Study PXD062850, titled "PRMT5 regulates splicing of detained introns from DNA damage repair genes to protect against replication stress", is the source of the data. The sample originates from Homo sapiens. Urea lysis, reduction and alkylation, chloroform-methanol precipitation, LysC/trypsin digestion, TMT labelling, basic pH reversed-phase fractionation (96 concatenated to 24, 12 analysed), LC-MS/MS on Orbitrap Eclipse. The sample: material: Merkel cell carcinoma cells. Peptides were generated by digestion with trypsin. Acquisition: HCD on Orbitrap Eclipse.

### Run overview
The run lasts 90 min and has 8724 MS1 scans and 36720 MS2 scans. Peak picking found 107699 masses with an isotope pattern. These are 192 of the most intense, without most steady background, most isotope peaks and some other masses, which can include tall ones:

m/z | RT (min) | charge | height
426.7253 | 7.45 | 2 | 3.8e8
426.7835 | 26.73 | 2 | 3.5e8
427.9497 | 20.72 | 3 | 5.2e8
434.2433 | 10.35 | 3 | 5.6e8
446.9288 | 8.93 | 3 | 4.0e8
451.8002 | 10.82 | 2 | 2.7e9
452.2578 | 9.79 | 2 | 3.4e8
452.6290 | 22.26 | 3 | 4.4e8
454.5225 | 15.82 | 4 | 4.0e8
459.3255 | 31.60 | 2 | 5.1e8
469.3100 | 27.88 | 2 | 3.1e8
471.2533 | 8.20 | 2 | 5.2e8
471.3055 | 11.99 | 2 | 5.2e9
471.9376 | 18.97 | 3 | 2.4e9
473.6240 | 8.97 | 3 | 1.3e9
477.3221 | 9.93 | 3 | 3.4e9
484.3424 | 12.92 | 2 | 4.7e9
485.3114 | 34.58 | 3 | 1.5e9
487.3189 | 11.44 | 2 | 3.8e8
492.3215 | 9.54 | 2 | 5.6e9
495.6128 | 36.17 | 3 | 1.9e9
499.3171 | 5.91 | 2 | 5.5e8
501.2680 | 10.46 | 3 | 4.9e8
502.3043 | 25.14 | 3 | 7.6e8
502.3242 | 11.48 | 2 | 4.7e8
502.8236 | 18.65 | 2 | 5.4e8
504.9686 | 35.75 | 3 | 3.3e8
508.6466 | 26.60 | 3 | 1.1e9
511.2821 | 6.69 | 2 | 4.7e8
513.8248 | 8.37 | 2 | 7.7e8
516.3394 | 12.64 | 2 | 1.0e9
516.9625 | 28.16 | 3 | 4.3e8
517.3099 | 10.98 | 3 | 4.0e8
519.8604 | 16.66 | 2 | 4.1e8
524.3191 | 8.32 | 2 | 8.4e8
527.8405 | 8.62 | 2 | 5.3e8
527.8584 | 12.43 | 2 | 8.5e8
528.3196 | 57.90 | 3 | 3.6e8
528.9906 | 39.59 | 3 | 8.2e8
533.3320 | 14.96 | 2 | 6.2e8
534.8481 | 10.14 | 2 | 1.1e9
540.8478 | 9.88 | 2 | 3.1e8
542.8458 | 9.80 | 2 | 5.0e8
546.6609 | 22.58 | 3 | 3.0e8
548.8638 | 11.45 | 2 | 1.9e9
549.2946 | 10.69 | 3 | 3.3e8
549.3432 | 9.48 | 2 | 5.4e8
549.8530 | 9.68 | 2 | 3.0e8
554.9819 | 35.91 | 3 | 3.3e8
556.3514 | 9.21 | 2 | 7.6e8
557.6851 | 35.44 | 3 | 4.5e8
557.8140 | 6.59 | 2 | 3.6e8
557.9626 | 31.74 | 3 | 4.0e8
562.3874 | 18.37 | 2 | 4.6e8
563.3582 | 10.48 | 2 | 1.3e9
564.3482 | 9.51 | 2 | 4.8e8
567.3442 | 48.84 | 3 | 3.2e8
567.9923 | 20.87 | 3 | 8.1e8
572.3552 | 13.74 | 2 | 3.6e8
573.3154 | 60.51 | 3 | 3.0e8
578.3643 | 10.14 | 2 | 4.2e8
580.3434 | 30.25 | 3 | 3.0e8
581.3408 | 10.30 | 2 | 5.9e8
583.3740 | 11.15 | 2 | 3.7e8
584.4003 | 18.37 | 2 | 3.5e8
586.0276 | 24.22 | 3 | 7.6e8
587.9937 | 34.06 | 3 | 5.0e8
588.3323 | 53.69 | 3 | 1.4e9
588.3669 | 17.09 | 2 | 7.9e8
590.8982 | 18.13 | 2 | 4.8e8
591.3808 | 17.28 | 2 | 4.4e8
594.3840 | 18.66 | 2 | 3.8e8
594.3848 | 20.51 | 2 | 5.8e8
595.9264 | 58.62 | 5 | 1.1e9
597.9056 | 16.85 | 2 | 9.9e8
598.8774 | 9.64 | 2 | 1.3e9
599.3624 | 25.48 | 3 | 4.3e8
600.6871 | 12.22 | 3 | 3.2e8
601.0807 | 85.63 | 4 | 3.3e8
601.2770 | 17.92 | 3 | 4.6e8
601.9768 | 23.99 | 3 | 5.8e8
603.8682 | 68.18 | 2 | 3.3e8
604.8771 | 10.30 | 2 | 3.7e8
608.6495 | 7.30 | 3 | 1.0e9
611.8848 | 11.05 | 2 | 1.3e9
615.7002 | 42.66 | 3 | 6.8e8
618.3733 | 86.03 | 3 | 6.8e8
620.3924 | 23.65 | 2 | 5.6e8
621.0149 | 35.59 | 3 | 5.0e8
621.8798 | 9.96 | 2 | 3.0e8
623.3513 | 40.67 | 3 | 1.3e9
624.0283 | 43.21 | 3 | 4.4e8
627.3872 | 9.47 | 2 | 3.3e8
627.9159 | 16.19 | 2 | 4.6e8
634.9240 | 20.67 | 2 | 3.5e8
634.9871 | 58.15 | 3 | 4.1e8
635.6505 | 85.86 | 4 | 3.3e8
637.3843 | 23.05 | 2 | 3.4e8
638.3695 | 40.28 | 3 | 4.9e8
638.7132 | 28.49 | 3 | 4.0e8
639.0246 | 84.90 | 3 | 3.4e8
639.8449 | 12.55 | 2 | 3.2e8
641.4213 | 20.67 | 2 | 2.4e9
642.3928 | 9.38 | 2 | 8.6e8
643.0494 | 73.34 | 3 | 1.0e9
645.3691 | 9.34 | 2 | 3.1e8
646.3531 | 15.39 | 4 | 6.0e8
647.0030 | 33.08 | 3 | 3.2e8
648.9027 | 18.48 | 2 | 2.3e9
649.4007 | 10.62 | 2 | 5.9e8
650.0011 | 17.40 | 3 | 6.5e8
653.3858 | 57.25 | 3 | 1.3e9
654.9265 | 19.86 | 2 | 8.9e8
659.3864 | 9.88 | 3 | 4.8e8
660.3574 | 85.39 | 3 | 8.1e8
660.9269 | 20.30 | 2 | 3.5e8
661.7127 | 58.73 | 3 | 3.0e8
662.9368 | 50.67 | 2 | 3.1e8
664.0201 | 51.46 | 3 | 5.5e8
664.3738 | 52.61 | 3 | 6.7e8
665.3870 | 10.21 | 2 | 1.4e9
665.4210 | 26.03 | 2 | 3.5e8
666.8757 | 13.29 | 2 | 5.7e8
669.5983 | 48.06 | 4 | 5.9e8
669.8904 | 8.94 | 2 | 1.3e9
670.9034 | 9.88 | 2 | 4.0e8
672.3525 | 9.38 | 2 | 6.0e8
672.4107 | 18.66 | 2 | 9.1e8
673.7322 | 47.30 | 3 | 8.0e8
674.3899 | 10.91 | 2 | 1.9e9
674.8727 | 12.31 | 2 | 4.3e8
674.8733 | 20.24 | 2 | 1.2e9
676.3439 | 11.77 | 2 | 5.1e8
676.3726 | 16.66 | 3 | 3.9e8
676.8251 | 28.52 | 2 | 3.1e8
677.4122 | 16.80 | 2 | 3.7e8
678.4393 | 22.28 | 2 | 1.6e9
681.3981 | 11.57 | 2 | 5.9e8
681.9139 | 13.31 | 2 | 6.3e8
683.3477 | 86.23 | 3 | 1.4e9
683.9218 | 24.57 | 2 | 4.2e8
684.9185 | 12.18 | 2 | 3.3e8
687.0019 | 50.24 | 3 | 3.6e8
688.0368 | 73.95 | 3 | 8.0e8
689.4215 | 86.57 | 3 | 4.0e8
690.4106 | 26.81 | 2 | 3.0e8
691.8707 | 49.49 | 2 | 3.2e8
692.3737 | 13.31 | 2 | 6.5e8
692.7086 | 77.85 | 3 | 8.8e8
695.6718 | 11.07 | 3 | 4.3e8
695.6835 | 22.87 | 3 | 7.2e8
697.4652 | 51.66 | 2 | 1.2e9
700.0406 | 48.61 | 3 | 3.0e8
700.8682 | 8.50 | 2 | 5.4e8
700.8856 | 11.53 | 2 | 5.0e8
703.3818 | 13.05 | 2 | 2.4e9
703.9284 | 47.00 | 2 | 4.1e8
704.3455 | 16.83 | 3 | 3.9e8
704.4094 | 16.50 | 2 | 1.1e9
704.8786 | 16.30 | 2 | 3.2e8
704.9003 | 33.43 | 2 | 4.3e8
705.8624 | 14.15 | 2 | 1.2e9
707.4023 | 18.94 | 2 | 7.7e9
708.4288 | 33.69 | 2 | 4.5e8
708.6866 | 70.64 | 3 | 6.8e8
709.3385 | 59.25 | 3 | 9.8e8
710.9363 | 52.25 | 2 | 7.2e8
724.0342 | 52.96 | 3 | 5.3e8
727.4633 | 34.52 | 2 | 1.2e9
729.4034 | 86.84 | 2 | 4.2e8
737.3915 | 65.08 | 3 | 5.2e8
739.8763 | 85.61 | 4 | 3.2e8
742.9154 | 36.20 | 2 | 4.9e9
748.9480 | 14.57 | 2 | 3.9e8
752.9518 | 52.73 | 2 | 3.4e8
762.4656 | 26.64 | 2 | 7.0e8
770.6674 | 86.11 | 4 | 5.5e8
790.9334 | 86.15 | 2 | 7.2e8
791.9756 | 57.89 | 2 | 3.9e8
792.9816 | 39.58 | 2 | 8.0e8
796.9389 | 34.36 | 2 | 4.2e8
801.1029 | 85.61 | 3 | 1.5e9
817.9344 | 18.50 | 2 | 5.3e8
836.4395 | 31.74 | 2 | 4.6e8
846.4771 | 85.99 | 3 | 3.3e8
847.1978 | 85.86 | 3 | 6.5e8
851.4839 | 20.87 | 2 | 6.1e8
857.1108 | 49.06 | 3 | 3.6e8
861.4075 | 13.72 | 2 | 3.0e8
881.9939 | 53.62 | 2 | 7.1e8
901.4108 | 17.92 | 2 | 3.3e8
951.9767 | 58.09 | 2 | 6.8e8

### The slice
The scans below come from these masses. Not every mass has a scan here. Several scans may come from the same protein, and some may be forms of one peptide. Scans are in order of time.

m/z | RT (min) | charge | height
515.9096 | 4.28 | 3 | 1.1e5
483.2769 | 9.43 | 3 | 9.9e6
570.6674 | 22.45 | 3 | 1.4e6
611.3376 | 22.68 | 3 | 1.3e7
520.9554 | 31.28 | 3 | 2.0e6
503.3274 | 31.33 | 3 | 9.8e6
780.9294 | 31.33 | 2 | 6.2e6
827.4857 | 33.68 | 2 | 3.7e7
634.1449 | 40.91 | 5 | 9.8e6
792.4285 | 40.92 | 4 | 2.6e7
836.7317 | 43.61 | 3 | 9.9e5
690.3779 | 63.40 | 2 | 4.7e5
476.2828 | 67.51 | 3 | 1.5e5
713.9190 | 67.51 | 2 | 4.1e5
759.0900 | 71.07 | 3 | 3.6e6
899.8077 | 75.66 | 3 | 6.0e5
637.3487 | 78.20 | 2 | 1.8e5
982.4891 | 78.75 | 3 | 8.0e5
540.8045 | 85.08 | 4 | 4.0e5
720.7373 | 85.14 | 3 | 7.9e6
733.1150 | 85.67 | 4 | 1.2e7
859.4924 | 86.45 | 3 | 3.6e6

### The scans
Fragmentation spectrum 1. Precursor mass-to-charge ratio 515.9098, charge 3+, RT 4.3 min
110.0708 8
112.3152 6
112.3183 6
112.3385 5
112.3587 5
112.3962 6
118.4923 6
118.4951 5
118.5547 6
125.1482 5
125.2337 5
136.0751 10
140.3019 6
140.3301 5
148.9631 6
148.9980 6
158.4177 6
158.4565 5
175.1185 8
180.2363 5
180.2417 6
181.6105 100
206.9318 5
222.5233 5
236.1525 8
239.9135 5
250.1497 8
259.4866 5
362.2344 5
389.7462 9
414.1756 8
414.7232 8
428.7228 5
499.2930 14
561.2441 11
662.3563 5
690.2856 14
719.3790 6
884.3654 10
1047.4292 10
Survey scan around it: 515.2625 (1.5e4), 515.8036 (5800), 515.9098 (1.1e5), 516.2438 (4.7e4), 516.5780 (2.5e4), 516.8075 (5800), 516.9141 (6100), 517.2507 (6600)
Peak identities: y1 (175.12), y4 (561.24), y5 (690.29), y6++ (414.18), y7 (884.37), y8 (1047.43), b1 (362.23), b2 (499.29), b2++ (250.15), b3 (662.36), b4 (719.38), b5++ (428.72), imm. H (110.07), imm. Y (136.08)
Best match: (+304.21)-GHYGHEC(+57.02)PER - 0.99

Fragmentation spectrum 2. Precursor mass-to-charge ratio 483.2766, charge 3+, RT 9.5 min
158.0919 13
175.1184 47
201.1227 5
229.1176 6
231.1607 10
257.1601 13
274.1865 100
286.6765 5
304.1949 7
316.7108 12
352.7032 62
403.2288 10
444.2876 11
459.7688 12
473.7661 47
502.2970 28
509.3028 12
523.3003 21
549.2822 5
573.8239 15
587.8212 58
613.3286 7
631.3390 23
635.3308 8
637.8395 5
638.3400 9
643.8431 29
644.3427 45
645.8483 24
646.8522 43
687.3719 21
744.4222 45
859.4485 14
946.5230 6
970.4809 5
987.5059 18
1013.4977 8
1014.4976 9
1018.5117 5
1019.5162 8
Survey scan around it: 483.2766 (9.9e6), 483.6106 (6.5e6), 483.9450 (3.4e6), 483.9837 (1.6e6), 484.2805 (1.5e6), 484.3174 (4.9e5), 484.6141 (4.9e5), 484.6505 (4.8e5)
Peak identities: y1 (175.12), y2 (274.19), y3 (403.23), y4 (502.30), y5 (631.34), y6 (744.42), y7 (859.45), y8 (987.51), b1++ (231.16), b3++ (352.70), b5 (946.52), b5++ (473.77), b6++ (523.30), b7++ (587.82), y1-NH3 (158.09), y2-NH3 (257.16), y5-H2O (613.33), y8-NH3 (970.48), b2-NH3++ (286.68), b3-NH3 (687.37), DL-CO internal (201.12), DL internal (229.12)
Best match: (+304.21)-RQDLEVEVR - 0.99

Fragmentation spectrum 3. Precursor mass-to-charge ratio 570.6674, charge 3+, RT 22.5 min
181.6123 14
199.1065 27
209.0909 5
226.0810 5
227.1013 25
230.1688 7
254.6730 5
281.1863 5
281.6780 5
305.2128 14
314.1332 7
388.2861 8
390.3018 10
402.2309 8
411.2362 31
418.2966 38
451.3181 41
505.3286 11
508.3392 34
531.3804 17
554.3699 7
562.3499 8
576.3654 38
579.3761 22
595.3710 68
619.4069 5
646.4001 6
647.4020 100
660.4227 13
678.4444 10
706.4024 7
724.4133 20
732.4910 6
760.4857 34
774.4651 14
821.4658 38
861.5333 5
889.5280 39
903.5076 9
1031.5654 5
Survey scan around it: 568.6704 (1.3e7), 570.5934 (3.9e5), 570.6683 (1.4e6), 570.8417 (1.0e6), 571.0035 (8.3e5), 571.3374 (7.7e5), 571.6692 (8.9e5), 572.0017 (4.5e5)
Peak identities: y1 (451.32), y2 (508.34), y2++ (254.67), y3 (595.37), y4 (724.41), y5 (821.47), y5++ (411.24), b1 (418.30), b2 (505.33), b3 (576.37), b4 (647.40), b5 (760.49), b6 (889.53), y4-H2O (706.40), y5-H2O++ (402.23), a1 (390.30), a4 (619.41), a5 (732.49), a6 (861.53), EP-CO internal (199.11), EP-H2O internal (209.09), EP internal (227.10), PES internal (314.13), tag ion (305.21)
Best match: (+304.21)-ISAAIEPESGK(+304.21) - 0.99

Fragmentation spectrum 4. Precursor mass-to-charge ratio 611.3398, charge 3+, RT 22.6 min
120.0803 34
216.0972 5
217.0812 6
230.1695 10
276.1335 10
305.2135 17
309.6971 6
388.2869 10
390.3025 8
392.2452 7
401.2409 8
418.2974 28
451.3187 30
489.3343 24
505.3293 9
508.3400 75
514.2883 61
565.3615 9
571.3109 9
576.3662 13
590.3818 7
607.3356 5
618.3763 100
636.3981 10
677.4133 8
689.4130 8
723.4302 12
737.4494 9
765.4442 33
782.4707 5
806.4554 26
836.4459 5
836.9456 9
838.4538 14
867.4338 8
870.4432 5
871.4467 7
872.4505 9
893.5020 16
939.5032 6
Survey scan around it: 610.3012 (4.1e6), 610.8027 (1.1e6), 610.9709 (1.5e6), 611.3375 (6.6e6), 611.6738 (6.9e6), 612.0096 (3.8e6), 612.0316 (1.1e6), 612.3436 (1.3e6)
Peak identities: y1 (451.32), y2 (508.34), y3 (636.40), y4 (723.43), y5 (838.45), y6 (939.50), b1 (418.30), b2 (489.33), b3 (618.38), b4 (765.44), b5 (893.50), a1 (390.30), a3 (590.38), a4 (737.45), SQ internal (216.10), TD internal (217.08), FQ internal (276.13), imm. F (120.08), tag ion (305.21)
Best match: (+304.21)-LAEFQTDSQGK(+304.21) - 0.99

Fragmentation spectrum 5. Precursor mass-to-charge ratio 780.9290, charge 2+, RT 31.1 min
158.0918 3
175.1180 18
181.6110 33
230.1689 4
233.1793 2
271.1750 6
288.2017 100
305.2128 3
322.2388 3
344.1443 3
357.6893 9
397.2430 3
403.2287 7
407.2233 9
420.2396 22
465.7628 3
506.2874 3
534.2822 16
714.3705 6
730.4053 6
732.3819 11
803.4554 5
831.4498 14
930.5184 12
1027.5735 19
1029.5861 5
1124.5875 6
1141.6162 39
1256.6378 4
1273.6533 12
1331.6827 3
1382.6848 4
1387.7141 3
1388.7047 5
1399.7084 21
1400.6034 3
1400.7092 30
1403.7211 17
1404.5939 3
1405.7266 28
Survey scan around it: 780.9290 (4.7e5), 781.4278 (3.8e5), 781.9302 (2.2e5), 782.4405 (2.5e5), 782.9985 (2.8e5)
Peak identities: y1 (175.12), y2 (288.20), y3 (403.23), y6 (730.41), y8++ (465.76), y9 (1027.57), y10 (1141.62), b1 (420.24), b2 (534.28), b4 (732.38), b5 (831.45), b6 (930.52), b7 (1029.59), b9 (1273.65), y1-NH3 (158.09), y2-NH3 (271.18), y10-NH3 (1124.59), b4-H2O (714.37), b9-NH3 (1256.64), a2 (506.29), a5 (803.46), VED internal (344.14), PTVV internal (397.24), tag ion (305.21)
Best match: (+304.21)-DNPTVVVEDLR - 0.99

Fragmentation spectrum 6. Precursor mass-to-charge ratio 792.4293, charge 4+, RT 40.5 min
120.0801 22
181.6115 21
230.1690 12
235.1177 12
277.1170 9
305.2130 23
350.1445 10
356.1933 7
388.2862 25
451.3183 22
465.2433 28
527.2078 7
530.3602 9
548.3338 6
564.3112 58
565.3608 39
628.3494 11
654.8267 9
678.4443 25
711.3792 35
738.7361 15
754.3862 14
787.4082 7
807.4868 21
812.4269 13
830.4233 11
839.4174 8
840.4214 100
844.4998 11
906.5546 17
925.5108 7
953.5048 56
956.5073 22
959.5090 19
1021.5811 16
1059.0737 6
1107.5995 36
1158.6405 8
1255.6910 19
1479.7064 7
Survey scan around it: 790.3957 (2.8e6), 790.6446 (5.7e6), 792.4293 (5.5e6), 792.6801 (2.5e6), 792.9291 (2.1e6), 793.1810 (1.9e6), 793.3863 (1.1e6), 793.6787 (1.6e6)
Peak identities: y1 (451.32), y2 (565.36), y3 (678.44), y4 (807.49), y5 (906.55), y6 (1021.58), y7 (1158.64), y8 (1255.69), y8++ (628.35), y9++ (844.50), y13++ (1059.07), y14++ (1107.60), y14+++ (738.74), b1 (465.24), b2 (564.31), b3 (711.38), b4 (840.42), b5 (953.50), b10 (1479.71), b11++ (956.51), b14+++ (754.39), b15+++ (787.41), b16+++ (830.42), y2-NH3 (548.33), a4 (812.43), a5 (925.51), PH internal (235.12), FE internal (277.12), PHD internal (350.14), PAEND internal (527.21), K(+304.21)P internal (530.36), PAENDK(+304.21) internal (959.51), imm. F (120.08), tag ion (305.21)
Best match: (+304.21)-C(+57.02)VFELPAENDK(+304.21)PHDVEINK(+304.21) - 0.99

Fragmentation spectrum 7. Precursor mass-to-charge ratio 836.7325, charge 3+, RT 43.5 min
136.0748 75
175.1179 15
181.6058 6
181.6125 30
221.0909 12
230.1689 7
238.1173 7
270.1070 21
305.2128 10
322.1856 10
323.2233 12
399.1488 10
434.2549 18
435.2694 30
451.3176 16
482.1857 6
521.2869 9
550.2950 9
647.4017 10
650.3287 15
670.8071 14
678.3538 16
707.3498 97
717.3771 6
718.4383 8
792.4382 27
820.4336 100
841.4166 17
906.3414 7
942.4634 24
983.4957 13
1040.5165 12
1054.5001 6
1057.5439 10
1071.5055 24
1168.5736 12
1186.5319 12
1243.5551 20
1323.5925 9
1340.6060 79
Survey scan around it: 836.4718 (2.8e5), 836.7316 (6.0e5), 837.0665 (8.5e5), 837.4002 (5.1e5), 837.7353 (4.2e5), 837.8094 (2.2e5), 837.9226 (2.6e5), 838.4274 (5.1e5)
Peak identities: y1 (175.12), y2 (322.19), y3 (435.27), y4 (550.30), y5 (678.35), y6 (841.42), y7 (942.46), y8 (1071.51), y9 (1186.53), y10 (1243.56), y11 (1340.61), y11++ (670.81), b1 (434.25), b2 (521.29), b3 (650.33), b4 (707.35), b5 (820.43), b6 (983.50), b7 (1040.52), b8 (1168.57), a5 (792.44), YG internal (221.09), PGD internal (270.11), PGDE internal (399.15), imm. Y (136.07), tag ion (305.21)
Best match: (+304.21)-ESEGLYGQPGDETYQDIFR - 0.99

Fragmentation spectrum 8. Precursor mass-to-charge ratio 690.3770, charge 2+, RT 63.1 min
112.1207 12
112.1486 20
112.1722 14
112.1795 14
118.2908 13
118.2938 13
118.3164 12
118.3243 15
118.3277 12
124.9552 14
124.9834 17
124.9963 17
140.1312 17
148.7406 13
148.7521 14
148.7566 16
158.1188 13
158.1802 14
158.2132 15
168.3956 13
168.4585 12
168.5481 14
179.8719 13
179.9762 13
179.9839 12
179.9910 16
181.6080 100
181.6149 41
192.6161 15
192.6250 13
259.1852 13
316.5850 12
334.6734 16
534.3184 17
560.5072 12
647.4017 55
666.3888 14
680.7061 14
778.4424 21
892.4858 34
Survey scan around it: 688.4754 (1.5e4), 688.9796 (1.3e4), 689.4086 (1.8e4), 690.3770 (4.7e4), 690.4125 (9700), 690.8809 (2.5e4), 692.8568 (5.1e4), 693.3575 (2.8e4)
Peak identities: b3 (534.32), b4 (647.40), b5 (778.44), b6 (892.49)
Best match: (+304.21)-AASLMNLENI - 0.35

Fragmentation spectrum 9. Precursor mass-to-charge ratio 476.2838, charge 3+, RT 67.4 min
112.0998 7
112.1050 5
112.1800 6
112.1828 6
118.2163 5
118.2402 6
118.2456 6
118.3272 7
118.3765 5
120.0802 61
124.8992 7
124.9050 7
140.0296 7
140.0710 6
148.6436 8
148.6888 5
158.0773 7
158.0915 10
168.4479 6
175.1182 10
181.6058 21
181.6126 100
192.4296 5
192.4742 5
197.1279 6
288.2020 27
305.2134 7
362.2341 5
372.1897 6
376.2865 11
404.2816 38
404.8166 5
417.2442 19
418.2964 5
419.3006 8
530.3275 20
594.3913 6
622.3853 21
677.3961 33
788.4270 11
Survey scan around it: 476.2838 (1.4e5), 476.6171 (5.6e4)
Peak identities: y1 (175.12), y2 (288.20), y3 (417.24), y4 (530.33), y5 (677.40), b1 (404.28), b3 (622.39), y1-NH3 (158.09), y6-NH3 (788.43), a1 (376.29), a3 (594.39), imm. F (120.08), tag ion (305.21)
Best match: (+304.21)-VAFQFIELR - 0.98

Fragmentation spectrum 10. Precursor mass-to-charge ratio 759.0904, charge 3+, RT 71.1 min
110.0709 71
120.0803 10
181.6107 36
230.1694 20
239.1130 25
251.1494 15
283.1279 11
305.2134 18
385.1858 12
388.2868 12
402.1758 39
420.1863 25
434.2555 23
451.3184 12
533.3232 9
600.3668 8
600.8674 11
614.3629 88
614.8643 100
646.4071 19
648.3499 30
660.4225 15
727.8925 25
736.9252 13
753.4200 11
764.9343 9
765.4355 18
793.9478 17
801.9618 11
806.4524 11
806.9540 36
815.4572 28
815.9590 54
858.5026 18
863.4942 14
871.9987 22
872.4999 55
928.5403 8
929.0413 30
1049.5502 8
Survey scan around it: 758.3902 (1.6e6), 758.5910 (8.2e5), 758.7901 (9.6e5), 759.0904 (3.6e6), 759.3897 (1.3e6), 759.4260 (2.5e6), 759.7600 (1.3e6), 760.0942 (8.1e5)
Peak identities: y2 (283.13), y3 (420.19), b1 (434.26), b2 (533.32), b3 (648.35), b5++ (614.36), b8++ (764.93), b9++ (815.46), b10++ (872.00), b11++ (928.54), y3-H2O (402.18), b9-H2O++ (806.45), b10-NH3++ (863.49), precursor-NH3+++ (753.42), HT internal (239.11), LH internal (251.15), imm. H (110.07), imm. F (120.08), tag ion (305.21), b5++ isotope (614.86), b9++ isotope (815.96)
Best match: (+304.21)-EVDFK(+304.21)PFGTLLHTY - 0.99

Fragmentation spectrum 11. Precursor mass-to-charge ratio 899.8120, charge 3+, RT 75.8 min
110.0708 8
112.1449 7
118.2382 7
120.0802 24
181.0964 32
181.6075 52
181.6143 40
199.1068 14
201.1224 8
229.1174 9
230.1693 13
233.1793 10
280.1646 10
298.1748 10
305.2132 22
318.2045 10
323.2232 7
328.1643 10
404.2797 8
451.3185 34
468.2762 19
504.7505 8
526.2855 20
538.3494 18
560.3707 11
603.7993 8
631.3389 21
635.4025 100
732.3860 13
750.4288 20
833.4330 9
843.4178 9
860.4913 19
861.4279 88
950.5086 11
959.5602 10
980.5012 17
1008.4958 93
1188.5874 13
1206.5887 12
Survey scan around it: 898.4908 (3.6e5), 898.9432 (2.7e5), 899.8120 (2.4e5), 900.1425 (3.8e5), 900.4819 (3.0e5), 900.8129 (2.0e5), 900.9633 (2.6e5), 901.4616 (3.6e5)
Peak identities: y1 (451.32), y2 (538.35), y3 (635.40), y3++ (318.20), y4 (750.43), y6 (950.51), y7++ (526.29), b1 (468.28), b2 (631.34), b3 (732.39), b4 (861.43), b5 (1008.50), b7 (1206.59), b4-H2O (843.42), b7-H2O (1188.59), a4 (833.43), a5 (980.50), PT-H2O internal (181.10), PT internal (199.11), TV internal (201.12), LD internal (229.12), PTV-H2O internal (280.16), PTV internal (298.17), imm. F (120.08), tag ion (305.21)
Best match: (+304.21)-YYTEFPTVLDITAEDPSK(+304.21) - 0.99

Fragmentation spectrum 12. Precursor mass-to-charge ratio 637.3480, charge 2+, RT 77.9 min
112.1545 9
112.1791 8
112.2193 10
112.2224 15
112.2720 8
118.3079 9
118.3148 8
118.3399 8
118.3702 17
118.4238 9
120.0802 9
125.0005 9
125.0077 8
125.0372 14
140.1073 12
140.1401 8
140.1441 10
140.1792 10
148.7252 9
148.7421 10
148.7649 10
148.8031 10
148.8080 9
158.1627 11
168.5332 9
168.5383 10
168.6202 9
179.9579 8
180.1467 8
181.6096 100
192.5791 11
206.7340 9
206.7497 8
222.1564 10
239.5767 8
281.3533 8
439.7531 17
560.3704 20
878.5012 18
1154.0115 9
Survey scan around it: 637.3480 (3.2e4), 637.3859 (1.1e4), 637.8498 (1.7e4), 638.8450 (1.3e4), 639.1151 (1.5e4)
Peak identities: b3 (560.37), b6 (878.50), imm. F (120.08)
Best match: (+304.21)-ALAFNGVMF - 0.35

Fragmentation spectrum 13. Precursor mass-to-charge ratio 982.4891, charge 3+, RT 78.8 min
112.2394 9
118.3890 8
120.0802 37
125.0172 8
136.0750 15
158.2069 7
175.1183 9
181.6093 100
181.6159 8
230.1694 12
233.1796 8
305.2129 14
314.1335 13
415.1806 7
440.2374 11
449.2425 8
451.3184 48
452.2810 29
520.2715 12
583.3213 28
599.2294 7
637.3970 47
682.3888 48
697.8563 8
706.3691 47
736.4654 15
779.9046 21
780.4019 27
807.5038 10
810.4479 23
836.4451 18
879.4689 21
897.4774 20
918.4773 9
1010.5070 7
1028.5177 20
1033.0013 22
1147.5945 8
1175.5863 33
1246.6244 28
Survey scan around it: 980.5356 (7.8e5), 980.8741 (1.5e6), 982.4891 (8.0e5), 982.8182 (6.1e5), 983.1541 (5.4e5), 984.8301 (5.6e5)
Peak identities: y1 (451.32), y2 (637.40), y3 (736.47), y4 (807.50), b1 (452.28), b2 (583.32), b3 (682.39), b4 (810.45), b5 (897.48), b6 (1028.52), b7 (1175.59), b8 (1246.62), b5-H2O (879.47), b6-H2O (1010.51), a7 (1147.59), PTD internal (314.13), PTDT internal (415.18), imm. F (120.08), tag ion (305.21)
Best match: (+304.21)-FMVQSMFAPTDTSDM(+15.99)EAVWK(+304.21) - 0.90

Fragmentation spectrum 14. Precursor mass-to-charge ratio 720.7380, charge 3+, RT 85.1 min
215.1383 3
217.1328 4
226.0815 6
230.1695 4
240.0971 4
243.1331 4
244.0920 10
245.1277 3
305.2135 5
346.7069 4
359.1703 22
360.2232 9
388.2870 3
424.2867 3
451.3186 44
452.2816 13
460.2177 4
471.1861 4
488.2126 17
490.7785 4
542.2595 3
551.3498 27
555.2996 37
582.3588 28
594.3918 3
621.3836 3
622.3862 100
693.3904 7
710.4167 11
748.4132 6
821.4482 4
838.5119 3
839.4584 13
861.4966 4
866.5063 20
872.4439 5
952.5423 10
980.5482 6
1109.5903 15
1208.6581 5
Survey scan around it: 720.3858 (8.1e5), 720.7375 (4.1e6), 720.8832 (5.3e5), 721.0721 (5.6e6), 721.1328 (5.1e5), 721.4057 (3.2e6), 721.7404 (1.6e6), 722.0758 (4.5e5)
Peak identities: y1 (451.32), y2 (582.36), y3 (710.42), y4 (839.46), y5 (952.54), b1 (452.28), b2 (551.35), b3 (622.39), b5 (866.51), b6 (980.55), b7 (1109.59), b8 (1208.66), y3-NH3 (693.39), y4-H2O (821.45), a1 (424.29), a3 (594.39), a5 (838.51), IE-CO internal (215.14), PF-CO internal (217.13), NE-H2O internal (226.08), IE internal (243.13), NE internal (244.09), PF internal (245.13), PFN internal (359.17), PFNE internal (488.21), tag ion (305.21)
Best match: (+304.21)-FVAPFNEVIEQMK(+304.21) - 0.99

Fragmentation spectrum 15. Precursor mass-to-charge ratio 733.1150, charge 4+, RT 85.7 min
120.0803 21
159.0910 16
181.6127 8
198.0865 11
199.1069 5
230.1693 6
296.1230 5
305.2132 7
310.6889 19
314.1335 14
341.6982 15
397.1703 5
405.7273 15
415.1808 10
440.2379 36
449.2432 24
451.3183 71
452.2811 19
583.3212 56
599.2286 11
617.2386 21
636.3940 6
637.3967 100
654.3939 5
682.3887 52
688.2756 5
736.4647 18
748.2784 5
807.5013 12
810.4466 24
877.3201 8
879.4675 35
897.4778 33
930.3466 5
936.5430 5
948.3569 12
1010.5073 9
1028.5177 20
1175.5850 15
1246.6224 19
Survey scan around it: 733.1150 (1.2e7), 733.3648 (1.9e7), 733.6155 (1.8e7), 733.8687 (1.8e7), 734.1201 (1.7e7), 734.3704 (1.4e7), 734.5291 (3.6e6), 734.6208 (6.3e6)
Relative to scan 13, this peptide measures about 16.01 Da lighter. Shared peaks include scan 13's b5, b6, b7, b8, y1, y2, y3 and y4.
Peak identities: y1 (451.32), y2 (637.40), y3 (736.46), y4 (807.50), y5 (936.54), b1 (452.28), b2 (583.32), b3 (682.39), b4 (810.45), b5 (897.48), b6 (1028.52), b7 (1175.59), b8 (1246.62), y2-NH3++ (310.69), b5-H2O (879.47), b6-H2O (1010.51), a3 (654.39), PT internal (199.11), PTD-H2O internal (296.12), PTD internal (314.13), PTDT internal (415.18), PTDTSD internal (617.24), imm. F (120.08), imm. W (159.09), tag ion (305.21)
Best match: (+304.21)-FMVQSMFAPTDTSDMEAVWK(+304.21) - 0.99

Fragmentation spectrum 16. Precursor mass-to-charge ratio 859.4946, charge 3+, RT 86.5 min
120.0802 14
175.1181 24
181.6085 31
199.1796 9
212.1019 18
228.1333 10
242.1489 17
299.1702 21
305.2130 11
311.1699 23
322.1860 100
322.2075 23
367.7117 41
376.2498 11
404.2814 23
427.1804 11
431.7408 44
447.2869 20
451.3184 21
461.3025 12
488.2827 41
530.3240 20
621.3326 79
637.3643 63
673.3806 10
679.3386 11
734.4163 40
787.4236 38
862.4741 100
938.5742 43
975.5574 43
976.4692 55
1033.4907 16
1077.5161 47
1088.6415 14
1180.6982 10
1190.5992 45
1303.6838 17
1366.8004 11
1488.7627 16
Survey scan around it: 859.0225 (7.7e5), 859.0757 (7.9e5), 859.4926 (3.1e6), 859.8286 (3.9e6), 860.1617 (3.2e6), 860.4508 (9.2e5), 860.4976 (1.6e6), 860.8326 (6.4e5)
Peak identities: y1 (175.12), y9 (938.57), y11 (1180.70), y13 (1366.80), y22+++ (734.42), b1 (376.25), b2 (447.29), b4 (673.38), b5 (787.42), tag ion (305.21)
Best match: (+304.21)-AAPENPGGVLSVELPGLLAQLAR - 0.90

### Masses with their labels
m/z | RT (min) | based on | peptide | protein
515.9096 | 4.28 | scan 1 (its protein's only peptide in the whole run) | (+304.21)-GHYGHEC(+57.02)PER | ZCCHC7 (rests on one peptide)
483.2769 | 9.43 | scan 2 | (+304.21)-RQDLEVEVR | ESYT2
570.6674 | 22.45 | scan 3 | (+304.21)-ISAAIEPESGK(+304.21) | SREK1 (or a close relative)
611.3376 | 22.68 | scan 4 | (+304.21)-LAEFQTDSQGK(+304.21) | DPP9
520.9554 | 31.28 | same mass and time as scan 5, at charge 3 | (+304.21)-DNPTVVVEDLR | ACAP2
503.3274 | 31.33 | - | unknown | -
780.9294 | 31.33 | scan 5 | (+304.21)-DNPTVVVEDLR | ACAP2
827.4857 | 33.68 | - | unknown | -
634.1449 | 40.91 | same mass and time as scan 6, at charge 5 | (+304.21)-C(+57.02)VFELPAENDK(+304.21)PHDVEINK(+304.21) | VAPB
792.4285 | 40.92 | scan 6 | (+304.21)-C(+57.02)VFELPAENDK(+304.21)PHDVEINK(+304.21) | VAPB
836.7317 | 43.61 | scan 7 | (+304.21)-ESEGLYGQPGDETYQDIFR | ACAP2
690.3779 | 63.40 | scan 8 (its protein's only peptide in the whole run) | (+304.21)-AASLMNLENI (only a guess) | SCLT1, if the peptide is right (rests on one peptide)
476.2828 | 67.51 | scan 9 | (+304.21)-VAFQFIELR | TBC1D8
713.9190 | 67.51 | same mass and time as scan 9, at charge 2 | (+304.21)-VAFQFIELR | TBC1D8
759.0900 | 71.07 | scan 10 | (+304.21)-EVDFK(+304.21)PFGTLLHTY | HAT1
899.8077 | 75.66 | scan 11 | (+304.21)-YYTEFPTVLDITAEDPSK(+304.21) | HAT1
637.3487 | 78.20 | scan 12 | (+304.21)-ALAFNGVMF (only a guess) | SREK1 (or a close relative), if the peptide is right
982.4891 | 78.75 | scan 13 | (+304.21)-FMVQSMFAPTDTSDM(+15.99)EAVWK(+304.21) | VAPB
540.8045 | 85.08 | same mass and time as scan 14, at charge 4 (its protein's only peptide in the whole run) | (+304.21)-FVAPFNEVIEQMK(+304.21) | BRAP (rests on one peptide)
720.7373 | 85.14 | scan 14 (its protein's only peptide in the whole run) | (+304.21)-FVAPFNEVIEQMK(+304.21) | BRAP (rests on one peptide)
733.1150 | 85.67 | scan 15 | (+304.21)-FMVQSMFAPTDTSDMEAVWK(+304.21) | VAPB
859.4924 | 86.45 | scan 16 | (+304.21)-AAPENPGGVLSVELPGLLAQLAR | a variant or close relative of ESYT2

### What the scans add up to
- Scans 2 and 16: 2 peptides of Extended synaptotagmin-2 (ESYT2, A0FGR8) or of its close relatives.
- Scans 5 and 7: 2 peptides of Arf-GAP with coiled-coil, ANK repeat and PH domain-containing protein 2 (ACAP2, Q15057). These scans cover residues 304-314 and 737-755 of its 778 residues.
- Scans 6, 13 and 15: 2 peptides of Vesicle-associated membrane protein-associated protein B/C (VAPB, O95292). These scans cover residues 88-107 and 121-139 of its 243 residues.
- Scans 10 and 11: 2 peptides of Histone acetyltransferase type B catalytic subunit (HAT1, O14929). These scans cover residues 133-146 and 263-280 of its 419 residues.